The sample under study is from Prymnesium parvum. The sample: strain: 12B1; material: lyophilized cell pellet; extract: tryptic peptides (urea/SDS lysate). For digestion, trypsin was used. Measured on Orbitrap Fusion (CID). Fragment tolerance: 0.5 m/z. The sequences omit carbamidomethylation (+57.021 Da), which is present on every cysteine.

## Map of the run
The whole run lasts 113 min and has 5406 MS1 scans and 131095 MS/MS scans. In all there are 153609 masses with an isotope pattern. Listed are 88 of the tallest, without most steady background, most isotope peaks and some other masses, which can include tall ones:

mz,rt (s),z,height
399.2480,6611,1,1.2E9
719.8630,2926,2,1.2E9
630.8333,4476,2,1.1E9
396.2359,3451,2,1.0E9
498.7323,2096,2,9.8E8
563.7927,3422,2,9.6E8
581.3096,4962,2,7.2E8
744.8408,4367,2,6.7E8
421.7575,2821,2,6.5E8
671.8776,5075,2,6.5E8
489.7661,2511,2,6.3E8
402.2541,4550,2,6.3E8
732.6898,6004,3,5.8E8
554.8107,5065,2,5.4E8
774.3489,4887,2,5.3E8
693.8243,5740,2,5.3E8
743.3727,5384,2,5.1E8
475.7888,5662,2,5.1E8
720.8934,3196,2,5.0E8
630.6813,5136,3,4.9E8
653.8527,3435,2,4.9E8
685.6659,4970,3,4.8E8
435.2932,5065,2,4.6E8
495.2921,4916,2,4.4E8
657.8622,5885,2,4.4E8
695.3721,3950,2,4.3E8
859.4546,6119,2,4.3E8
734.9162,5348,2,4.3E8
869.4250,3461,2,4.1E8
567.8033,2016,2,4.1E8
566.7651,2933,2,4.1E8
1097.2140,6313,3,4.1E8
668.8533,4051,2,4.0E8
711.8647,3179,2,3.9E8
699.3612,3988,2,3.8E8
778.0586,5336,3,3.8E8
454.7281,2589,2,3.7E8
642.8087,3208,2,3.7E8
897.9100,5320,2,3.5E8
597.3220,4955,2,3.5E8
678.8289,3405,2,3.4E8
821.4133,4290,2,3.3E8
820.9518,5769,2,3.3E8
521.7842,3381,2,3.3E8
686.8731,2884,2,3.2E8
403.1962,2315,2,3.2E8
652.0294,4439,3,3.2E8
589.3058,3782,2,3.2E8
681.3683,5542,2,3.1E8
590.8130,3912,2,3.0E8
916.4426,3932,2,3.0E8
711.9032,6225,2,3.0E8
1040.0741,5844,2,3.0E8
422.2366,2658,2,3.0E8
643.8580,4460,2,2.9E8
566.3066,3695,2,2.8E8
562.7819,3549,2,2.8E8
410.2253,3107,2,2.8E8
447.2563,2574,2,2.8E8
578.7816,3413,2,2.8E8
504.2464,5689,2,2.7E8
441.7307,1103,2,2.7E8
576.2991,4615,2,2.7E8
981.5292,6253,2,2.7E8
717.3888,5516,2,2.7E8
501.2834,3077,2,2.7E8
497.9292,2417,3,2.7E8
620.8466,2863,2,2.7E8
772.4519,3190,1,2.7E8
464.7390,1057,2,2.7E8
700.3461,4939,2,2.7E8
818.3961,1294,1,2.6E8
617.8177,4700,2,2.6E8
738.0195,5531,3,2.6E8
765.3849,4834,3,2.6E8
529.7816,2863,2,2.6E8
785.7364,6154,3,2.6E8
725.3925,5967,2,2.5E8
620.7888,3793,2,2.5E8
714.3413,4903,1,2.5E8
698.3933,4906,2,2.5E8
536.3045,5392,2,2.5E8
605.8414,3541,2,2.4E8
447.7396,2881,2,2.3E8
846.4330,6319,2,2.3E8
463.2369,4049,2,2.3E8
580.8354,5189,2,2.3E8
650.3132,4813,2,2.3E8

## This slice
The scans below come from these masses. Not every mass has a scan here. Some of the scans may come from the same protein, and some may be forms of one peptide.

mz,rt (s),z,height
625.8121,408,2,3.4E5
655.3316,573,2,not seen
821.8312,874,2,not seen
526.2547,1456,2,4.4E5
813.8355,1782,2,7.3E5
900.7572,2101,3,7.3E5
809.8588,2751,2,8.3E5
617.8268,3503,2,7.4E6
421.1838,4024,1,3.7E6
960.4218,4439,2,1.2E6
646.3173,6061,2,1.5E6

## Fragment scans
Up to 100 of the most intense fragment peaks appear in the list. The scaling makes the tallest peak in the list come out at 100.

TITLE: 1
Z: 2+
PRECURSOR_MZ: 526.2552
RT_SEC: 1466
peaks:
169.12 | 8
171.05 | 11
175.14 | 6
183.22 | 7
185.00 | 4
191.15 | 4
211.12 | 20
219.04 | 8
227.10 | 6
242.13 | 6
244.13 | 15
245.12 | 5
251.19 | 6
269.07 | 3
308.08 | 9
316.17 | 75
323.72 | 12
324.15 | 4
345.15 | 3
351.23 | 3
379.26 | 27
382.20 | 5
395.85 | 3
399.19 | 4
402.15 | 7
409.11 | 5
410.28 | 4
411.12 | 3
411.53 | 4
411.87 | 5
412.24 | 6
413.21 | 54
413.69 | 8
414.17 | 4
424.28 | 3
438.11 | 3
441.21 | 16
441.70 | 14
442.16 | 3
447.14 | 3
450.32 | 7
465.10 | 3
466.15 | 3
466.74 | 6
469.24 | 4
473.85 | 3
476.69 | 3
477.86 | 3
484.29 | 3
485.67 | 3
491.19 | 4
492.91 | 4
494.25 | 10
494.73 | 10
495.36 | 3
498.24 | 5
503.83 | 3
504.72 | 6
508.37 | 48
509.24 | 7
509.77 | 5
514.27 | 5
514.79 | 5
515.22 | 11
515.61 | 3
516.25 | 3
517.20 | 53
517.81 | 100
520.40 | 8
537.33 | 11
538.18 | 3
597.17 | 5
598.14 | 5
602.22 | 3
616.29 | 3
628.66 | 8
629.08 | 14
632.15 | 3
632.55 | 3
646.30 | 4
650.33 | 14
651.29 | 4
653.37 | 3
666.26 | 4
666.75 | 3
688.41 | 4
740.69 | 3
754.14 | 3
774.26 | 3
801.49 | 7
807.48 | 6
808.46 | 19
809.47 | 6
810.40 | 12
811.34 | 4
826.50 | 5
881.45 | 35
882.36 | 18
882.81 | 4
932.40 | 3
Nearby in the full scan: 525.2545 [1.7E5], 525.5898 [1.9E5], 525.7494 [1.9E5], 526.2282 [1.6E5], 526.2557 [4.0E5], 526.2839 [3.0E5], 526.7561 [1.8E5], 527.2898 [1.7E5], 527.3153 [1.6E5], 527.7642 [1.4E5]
Candidates: {"AVACISDSTK": "secure, 99%"}
From: DNA-directed RNA polymerase subunit (AB1Y20_016488, A0AB34IDN1)
Peak annotations: 171.05 b2, 242.13 b3, 402.15 b4, 441.21 y8^2+, 450.32 y4, 515.22 b5, 517.20 precursor-H2O^2+, 537.33 y5, 538.18 y5 isotope, 602.22 b6, 650.33 y6, 651.29 y6 isotope, 810.40 y7, 811.34 y7 isotope, 881.45 y8, 882.36 y8 isotope

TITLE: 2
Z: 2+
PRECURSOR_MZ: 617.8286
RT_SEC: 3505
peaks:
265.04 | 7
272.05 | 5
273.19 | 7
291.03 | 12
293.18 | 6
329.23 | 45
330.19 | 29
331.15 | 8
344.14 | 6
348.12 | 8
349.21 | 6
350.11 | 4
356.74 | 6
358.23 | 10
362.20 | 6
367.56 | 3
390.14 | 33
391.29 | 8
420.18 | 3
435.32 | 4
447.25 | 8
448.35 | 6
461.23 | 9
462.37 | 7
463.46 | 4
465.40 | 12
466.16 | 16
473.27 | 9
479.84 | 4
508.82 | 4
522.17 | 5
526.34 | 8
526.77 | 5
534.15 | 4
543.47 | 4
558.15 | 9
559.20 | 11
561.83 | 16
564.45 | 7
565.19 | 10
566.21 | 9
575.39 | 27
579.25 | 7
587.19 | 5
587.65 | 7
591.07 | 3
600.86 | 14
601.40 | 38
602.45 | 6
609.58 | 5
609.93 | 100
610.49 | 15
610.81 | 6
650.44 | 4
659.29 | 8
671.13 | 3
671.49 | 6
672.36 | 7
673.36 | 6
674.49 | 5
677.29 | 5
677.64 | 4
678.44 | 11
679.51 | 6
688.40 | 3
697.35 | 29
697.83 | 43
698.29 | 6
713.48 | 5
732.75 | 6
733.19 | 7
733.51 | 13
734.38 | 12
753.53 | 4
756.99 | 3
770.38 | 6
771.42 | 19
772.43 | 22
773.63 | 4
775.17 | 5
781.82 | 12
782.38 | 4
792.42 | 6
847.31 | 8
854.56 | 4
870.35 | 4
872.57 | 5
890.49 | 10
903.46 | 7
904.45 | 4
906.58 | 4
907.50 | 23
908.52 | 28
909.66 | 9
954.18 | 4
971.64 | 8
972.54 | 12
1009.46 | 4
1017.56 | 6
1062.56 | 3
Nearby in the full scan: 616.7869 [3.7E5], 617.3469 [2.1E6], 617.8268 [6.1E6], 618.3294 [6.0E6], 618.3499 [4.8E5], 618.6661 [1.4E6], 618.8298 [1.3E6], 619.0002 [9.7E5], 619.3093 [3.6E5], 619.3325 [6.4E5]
Candidates: unknown

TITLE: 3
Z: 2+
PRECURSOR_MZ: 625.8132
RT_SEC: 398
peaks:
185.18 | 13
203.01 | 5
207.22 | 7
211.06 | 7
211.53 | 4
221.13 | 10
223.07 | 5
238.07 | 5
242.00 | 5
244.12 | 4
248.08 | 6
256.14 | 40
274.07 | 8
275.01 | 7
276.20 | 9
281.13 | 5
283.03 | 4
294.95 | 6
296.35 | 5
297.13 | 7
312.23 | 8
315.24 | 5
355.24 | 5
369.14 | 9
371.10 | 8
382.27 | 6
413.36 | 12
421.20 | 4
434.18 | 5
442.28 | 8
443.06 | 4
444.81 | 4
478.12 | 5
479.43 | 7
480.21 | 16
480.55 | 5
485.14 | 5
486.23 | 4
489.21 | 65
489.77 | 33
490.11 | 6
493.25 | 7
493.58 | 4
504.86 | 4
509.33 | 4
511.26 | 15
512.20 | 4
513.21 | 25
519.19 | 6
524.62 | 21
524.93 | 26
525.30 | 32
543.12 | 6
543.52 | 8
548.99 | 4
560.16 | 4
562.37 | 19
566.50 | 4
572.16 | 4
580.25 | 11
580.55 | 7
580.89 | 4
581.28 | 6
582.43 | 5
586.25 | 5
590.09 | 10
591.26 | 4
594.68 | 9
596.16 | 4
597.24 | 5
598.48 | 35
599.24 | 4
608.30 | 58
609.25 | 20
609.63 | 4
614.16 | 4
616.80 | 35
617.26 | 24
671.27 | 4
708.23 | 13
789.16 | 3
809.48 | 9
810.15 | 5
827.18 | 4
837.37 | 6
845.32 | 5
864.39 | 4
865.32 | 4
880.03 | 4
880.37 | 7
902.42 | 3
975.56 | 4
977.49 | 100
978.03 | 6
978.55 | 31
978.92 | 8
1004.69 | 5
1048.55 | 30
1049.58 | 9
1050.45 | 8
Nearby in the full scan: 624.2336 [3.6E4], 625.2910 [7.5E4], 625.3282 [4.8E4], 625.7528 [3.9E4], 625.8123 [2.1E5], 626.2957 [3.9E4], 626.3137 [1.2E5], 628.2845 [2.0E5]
Candidates: {"TTAPATQSSGTTK": "secure, 99%"}
From: EF-hand domain-containing protein (AB1Y20_013495, A0AB34IG11)
Peak annotations: 185.18 b2-H2O, 203.01 b2, 248.08 y2, 256.14 b3-H2O, 274.07 b3, 371.10 b4, 442.28 b5, 489.21 y10^2+, 493.25 y5, 524.93 y11^2+, 543.12 b6, 580.25 y6, 616.80 precursor-H2O^2+, 671.27 b7, 708.23 y7, 809.48 y8, 845.32 b9, 880.37 y9, 902.42 b10, 977.49 y10, 1048.55 y11, 1049.58 y11 isotope

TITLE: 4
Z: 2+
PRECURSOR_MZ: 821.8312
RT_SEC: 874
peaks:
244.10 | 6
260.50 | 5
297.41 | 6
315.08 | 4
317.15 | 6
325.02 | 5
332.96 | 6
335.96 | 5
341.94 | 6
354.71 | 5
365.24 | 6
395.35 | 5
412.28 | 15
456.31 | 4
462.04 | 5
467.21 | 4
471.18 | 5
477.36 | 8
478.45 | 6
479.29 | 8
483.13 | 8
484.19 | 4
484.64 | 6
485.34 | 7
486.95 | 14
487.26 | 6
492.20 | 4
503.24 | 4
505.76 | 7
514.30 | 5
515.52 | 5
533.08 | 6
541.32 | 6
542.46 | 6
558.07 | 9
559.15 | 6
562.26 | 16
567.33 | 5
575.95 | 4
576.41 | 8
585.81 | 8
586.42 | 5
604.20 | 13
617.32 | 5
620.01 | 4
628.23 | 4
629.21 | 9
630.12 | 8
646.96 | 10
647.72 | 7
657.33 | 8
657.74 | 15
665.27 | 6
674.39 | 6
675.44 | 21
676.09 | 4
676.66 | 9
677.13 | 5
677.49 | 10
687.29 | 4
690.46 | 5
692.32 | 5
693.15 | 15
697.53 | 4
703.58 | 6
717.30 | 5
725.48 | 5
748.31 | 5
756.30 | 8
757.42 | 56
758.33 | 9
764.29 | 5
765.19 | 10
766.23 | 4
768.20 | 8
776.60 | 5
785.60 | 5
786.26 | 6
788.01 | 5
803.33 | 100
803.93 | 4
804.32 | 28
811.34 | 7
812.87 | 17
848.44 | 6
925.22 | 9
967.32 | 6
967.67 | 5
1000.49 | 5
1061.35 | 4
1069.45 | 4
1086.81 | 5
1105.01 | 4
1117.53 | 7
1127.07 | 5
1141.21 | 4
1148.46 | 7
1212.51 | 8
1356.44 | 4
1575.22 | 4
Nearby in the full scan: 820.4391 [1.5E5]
Candidates: {"QSAGSAM(ox)ESESGTCPK": "probable, 90%"}
From: EF-hand domain-containing protein (AB1Y20_013495, A0AB34IG11)
Peak annotations: 244.10 y2, 485.34 b6-NH3, 487.26 y4-H2O, 562.26 y5, 757.42 y15^2+, 812.87 precursor-H2O^2+, 1212.51 y11, 1356.44 y13

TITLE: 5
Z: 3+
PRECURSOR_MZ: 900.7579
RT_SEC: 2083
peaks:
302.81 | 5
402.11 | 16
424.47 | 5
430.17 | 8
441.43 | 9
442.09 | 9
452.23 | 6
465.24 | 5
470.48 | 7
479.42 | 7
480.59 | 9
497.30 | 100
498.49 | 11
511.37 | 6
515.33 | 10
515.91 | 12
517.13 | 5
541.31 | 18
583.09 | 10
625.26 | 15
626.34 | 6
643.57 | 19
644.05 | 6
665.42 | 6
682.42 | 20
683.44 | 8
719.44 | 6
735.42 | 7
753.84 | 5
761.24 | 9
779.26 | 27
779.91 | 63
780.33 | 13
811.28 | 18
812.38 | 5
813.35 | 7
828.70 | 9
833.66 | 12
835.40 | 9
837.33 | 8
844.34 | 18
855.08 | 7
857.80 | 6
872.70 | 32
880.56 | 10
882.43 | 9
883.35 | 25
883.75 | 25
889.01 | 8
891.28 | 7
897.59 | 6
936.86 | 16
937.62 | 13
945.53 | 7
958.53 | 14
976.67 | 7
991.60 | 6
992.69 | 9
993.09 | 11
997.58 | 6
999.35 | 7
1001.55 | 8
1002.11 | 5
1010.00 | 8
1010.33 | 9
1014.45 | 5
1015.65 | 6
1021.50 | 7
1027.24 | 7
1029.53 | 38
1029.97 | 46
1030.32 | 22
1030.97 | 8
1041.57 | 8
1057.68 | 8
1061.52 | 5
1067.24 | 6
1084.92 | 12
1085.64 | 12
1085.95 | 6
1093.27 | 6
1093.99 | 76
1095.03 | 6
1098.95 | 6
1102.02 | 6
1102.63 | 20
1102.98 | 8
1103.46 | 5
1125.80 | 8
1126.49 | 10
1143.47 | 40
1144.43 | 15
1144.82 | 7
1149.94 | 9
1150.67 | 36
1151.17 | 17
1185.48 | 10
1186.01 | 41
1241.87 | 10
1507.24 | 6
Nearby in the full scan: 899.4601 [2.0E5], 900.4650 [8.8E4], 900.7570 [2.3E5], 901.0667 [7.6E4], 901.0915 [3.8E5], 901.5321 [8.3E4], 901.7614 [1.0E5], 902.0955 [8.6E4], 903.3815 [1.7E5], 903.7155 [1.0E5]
Candidates: {"TTQALQGQEGEPHQQNAAEGGAPPQR": "secure, 99%"}
From: Uncharacterized protein (AB1Y20_011039, A0AB34IN68)
Peak annotations: 402.11 b4, 497.30 y4, 498.49 y4 isotope, 515.33 b5, 682.42 y7, 683.44 y7 isotope, 779.26 y15^2+, 811.28 y8, 812.38 y8 isotope, 833.66 y24^3+, 844.34 y16^2+, 872.70 y17^2+, 882.43 y9, 945.53 b18^2+, 1010.33 b19^2+, 1014.45 b10, 1029.97 y20^2+, 1093.99 y21^2+, 1102.63 b22^2+, 1126.49 b11-NH3, 1143.47 b11, 1144.43 b11 isotope, 1149.94 y22^2+, 1151.17 b23^2+, 1186.01 y23^2+

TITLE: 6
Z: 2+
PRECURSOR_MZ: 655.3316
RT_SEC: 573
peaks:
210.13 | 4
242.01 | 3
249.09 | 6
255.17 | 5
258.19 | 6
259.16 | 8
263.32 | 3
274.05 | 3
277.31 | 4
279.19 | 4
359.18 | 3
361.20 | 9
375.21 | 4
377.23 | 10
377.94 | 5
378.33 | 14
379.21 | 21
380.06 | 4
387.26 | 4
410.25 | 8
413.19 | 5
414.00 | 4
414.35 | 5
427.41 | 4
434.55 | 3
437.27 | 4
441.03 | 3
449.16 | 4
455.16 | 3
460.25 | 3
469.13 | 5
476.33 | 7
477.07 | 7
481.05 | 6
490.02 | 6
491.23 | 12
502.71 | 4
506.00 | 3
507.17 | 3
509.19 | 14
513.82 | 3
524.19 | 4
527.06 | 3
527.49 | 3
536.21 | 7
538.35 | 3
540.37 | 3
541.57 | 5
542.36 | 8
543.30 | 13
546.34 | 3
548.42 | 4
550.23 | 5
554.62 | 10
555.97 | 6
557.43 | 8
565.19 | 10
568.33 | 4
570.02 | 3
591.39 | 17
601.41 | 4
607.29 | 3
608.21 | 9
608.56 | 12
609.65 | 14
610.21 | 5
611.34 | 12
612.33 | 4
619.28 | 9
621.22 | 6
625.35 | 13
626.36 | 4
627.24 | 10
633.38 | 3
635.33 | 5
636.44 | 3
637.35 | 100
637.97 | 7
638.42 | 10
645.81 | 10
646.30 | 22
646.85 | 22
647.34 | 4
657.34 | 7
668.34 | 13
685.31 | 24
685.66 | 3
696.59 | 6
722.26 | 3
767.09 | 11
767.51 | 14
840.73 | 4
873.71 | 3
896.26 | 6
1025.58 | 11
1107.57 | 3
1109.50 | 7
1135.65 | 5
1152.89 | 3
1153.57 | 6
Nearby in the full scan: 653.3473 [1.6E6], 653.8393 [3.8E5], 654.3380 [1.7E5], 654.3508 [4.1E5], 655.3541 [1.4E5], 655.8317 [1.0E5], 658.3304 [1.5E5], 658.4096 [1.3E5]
Candidates: {"RQEEAAPPQQR": "probable, 85%"}
From: Uncharacterized protein (AB1Y20_011039, A0AB34IN68)
Peak annotations: 543.30 b4, 625.35 y5, 626.36 y5 isotope, 646.30 precursor-H2O^2+, 668.34 b6-NH3, 685.31 b6, 767.51 y7, 1025.58 y9, 1153.57 y10

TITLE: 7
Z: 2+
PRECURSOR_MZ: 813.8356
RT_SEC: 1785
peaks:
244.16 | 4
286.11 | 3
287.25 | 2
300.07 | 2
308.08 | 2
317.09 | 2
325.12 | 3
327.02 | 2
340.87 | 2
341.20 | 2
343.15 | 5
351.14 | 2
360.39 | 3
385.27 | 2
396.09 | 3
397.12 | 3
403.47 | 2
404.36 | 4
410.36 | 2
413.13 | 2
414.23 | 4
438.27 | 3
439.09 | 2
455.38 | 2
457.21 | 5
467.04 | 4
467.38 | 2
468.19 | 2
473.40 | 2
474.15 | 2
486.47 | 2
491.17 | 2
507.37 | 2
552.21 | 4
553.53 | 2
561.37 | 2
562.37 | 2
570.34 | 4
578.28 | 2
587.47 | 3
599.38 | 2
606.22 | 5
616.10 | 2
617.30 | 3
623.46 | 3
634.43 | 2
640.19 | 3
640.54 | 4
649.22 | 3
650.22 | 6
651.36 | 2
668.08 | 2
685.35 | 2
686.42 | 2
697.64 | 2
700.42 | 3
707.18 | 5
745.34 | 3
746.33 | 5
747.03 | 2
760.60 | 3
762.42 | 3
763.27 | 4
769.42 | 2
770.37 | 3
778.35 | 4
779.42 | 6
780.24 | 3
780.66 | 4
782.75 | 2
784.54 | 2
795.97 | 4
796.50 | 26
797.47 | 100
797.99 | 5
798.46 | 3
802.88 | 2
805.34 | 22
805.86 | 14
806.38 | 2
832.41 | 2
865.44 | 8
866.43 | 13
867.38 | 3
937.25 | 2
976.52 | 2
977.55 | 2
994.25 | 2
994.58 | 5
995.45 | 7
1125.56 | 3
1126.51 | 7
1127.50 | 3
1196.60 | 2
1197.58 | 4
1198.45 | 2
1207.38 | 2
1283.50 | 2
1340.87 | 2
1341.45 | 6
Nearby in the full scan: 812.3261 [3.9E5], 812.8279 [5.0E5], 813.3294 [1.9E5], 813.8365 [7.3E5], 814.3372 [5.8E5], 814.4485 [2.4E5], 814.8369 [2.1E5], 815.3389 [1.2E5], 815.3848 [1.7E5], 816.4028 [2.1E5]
Candidates: {"QSAGSAMESESGTCPK": "probable, 90%"}
From: EF-hand domain-containing protein (AB1Y20_013495, A0AB34IG11)
Peak annotations: 244.16 y2, 404.36 y3, 414.23 b5-NH3, 745.34 b8-NH3, 762.42 b8, 778.35 y7, 865.44 y8, 976.52 y9-H2O, 994.58 y9, 1125.56 y10

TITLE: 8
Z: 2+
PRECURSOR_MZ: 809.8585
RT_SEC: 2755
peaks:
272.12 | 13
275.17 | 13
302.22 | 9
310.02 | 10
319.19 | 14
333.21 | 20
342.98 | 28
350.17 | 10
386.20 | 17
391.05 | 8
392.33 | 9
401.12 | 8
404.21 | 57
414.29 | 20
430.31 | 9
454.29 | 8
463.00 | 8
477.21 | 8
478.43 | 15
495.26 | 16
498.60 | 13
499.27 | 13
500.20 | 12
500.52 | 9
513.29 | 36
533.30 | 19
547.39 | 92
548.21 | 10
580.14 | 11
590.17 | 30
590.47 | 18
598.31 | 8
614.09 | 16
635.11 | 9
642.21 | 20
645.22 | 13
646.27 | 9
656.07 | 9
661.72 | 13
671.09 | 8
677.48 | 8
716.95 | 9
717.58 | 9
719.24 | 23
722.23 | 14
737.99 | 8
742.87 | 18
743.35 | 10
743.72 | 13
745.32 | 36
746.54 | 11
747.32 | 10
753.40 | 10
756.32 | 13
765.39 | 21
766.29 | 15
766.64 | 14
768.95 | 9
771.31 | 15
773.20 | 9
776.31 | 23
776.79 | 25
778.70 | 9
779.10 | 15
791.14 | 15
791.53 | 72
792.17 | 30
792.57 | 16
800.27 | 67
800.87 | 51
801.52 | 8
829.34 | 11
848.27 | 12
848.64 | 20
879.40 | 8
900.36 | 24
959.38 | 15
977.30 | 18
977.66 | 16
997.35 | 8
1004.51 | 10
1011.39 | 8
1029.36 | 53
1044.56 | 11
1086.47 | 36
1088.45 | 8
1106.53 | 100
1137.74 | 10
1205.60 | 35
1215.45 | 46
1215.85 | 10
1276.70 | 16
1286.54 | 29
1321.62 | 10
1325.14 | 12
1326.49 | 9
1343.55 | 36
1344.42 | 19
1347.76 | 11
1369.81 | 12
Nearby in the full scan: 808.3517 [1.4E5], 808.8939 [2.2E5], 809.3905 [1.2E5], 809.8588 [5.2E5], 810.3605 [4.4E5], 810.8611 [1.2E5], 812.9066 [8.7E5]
Candidates: {"AEAAAVEEEEGEATGR": "secure, 99%"}
From: DNA-directed RNA polymerase subunit (AB1Y20_016488, A0AB34IDN1)
Peak annotations: 272.12 b3, 333.21 y3, 342.98 b4, 386.20 a5 or y4-H2O, 404.21 y4, 414.29 b5, 495.26 b6-H2O, 513.29 b6, 533.30 y5, 590.17 y6, 642.21 b7, 719.24 y7, 753.40 b8-H2O, 771.31 b8, 800.87 precursor-H2O^2+, 848.27 y8, 900.36 b9, 977.30 y9, 1011.39 b10-H2O, 1029.36 b10, 1086.47 b11, 1106.53 y10, 1205.60 y11, 1215.45 b12, 1276.70 y12, 1286.54 b13, 1347.76 y13

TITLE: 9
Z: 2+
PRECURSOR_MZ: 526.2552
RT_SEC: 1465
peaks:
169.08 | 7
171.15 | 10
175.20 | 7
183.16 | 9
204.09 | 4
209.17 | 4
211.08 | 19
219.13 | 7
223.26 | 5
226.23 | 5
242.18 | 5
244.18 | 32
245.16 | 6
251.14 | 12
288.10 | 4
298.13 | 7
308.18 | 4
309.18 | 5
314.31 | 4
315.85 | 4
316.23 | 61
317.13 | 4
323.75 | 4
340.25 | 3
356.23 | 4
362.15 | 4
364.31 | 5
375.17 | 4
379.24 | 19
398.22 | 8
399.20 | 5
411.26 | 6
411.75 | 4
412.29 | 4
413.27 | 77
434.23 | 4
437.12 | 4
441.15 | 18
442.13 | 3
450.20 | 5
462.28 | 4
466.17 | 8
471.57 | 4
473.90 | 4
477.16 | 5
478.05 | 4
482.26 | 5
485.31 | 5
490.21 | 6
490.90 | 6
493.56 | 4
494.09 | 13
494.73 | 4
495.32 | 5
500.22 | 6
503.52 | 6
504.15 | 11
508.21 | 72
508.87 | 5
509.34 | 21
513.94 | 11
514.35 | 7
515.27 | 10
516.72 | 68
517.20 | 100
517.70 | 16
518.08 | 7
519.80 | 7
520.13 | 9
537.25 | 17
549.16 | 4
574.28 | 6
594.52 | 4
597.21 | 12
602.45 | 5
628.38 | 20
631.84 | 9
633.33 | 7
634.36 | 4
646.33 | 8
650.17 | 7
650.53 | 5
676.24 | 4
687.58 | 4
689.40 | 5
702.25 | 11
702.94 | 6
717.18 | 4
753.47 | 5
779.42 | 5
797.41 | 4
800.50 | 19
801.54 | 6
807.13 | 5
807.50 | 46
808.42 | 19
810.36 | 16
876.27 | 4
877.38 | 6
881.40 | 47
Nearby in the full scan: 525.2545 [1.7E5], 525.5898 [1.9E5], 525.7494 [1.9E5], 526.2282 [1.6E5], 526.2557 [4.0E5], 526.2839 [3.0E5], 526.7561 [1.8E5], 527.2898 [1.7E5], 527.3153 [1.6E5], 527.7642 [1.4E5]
The same precursor as scan 1 and at about the same time. Shared peaks include that scan's b2, b3, b5, y4, y5, y7, y8 and y8^2+.
Candidates: {"AVACISDSTK": "secure, 99%"}
From: DNA-directed RNA polymerase subunit (AB1Y20_016488, A0AB34IDN1)
Peak annotations: 171.15 b2, 242.18 b3, 441.15 y8^2+, 450.20 y4, 515.27 b5, 517.20 precursor-H2O^2+, 520.13 y5-NH3, 537.25 y5, 810.36 y7, 881.40 y8

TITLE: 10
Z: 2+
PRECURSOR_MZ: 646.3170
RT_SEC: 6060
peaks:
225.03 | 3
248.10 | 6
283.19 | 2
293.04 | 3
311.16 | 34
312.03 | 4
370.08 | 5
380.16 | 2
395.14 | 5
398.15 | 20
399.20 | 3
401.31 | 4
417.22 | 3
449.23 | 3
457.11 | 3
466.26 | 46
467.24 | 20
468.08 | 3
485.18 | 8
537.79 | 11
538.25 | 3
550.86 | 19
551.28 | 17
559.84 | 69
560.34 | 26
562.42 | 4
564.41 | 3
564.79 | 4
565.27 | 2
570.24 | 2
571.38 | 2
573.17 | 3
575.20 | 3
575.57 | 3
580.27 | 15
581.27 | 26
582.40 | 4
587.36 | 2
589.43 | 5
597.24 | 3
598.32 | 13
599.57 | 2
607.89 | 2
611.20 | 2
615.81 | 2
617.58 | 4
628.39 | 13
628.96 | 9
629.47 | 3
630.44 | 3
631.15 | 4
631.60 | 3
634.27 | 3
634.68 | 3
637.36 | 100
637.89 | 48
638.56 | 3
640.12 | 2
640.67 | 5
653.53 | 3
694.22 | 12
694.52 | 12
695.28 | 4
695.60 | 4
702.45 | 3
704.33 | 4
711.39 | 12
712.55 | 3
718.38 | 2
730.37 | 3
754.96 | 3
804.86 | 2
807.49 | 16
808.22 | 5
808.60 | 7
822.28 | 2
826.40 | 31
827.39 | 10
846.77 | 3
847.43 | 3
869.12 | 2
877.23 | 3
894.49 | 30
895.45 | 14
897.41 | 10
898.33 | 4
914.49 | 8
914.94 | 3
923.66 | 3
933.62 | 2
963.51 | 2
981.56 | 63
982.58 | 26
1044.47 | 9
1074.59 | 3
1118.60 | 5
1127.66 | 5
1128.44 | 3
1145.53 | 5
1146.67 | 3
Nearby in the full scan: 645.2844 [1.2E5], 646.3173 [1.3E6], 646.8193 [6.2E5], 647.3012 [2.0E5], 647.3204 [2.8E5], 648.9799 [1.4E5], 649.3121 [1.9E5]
Candidates: {"(ac)-MHSSLLDAFTK": "secure, 99%"}
From: Uncharacterized protein (AB1Y20_011039, A0AB34IN68)
Peak annotations: 248.10 y2, 283.19 a2, 293.04 b2-H2O, 311.16 b2, 370.08 a3, 380.16 b3-H2O, 398.15 b3, 399.20 b3 isotope, 457.11 a4, 466.26 y4, 485.18 b4, 550.86 y10-H2O^2+, 559.84 y10^2+, 580.27 b5-H2O, 581.27 y5, 582.40 y5 isotope, 598.32 b5, 637.36 precursor-H2O^2+, 694.52 y6, 711.39 b6, 712.55 b6 isotope, 807.49 y7, 826.40 b7, 827.39 b7 isotope, 894.49 y8, 895.45 y8 isotope, 897.41 b8, 898.33 b8 isotope, 963.51 y9-H2O, 981.56 y9, 982.58 y9 isotope, 1044.47 b9, 1118.60 y10, 1145.53 b10, 1146.67 b10 isotope

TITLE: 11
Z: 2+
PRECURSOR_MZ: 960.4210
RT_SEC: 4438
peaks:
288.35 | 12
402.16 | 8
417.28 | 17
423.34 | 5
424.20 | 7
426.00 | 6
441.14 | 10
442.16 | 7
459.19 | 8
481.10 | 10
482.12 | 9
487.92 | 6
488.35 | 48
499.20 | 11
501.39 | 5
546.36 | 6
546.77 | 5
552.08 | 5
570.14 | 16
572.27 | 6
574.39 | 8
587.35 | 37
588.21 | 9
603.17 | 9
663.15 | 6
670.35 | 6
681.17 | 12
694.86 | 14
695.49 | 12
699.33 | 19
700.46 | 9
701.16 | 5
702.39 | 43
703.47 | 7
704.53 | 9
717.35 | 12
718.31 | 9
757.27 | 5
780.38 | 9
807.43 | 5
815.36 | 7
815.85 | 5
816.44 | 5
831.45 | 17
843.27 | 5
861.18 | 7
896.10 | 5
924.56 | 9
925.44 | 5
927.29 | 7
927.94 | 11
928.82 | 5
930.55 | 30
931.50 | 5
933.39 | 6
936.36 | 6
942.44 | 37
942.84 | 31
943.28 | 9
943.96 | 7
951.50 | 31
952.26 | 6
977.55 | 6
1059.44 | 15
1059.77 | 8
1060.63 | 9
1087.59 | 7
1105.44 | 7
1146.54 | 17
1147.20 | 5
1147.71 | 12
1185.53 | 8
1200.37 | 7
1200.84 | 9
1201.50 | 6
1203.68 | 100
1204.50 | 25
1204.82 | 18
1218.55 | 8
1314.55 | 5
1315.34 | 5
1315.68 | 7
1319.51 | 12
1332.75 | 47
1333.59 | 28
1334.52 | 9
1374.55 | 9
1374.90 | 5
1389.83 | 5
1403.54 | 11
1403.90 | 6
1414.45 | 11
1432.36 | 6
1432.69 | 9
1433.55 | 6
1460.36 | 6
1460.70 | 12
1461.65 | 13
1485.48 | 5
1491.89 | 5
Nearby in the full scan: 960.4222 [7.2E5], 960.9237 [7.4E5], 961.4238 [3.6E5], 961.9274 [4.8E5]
Candidates: {"EEGGSGAEGSEDLDVAELR": "secure, 99%"}
From: Proteasome activator PA28 C-terminal domain-containing protein (AB1Y20_008988, A0AB34K2J8)
Peak annotations: 288.35 y2, 417.28 y3, 488.35 y4, 499.20 b6-H2O, 570.14 b7-H2O, 587.35 y5, 699.33 b8-H2O, 700.46 b8-H2O isotope, 702.39 y6, 703.47 y6 isotope, 717.35 b8, 815.36 y7, 831.45 y17^2+, 843.27 b10-H2O, 861.18 b10, 896.10 y18^2+, 930.55 y8, 931.50 y8 isotope, 951.50 precursor-H2O^2+, 1059.44 y9, 1105.44 b12, 1146.54 y10, 1203.68 y11, 1204.50 y11 isotope, 1218.55 b13, 1332.75 y12, 1403.54 y13, 1432.69 b15, 1433.55 b15 isotope, 1460.70 y14, 1461.65 y14 isotope

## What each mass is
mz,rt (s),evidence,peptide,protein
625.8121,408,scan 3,TTAPATQSSGTTK,EF-hand domain-containing protein (A0AB34IG11)
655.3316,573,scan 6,RQEEAAPPQQR,Uncharacterized protein (A0AB34IN68)
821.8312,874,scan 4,QSAGSAM(ox)ESESGTCPK,EF-hand domain-containing protein (A0AB34IG11)
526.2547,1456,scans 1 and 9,AVACISDSTK,DNA-directed RNA polymerase subunit (A0AB34IDN1)
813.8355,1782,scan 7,QSAGSAMESESGTCPK,EF-hand domain-containing protein (A0AB34IG11)
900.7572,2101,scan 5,TTQALQGQEGEPHQQNAAEGGAPPQR,Uncharacterized protein (A0AB34IN68)
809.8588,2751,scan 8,AEAAAVEEEEGEATGR,DNA-directed RNA polymerase subunit (A0AB34IDN1)
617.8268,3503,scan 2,no label,-
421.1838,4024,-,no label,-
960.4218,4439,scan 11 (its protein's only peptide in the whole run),EEGGSGAEGSEDLDVAELR,Proteasome activator PA28 C-terminal domain-containing protein (A0AB34K2J8) (rests on one peptide)
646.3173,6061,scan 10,(ac)-MHSSLLDAFTK,Uncharacterized protein (A0AB34IN68)

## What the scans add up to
- Scans 1, 8 and 9: 2 peptides of DNA-directed RNA polymerase subunit (AB1Y20_016488, A0AB34IDN1). These scans cover residues 354-363 and 1268-1283 of its 1592 residues.
- Scans 3, 4 and 7: 2 peptides of EF-hand domain-containing protein (AB1Y20_013495, A0AB34IG11). These scans cover residues 47-62 and 122-134 of its 331 residues.
- Scans 5, 6 and 10: 3 peptides of Uncharacterized protein (AB1Y20_011039, A0AB34IN68). These scans cover residues 1-11 and 192-228 of its 475 residues.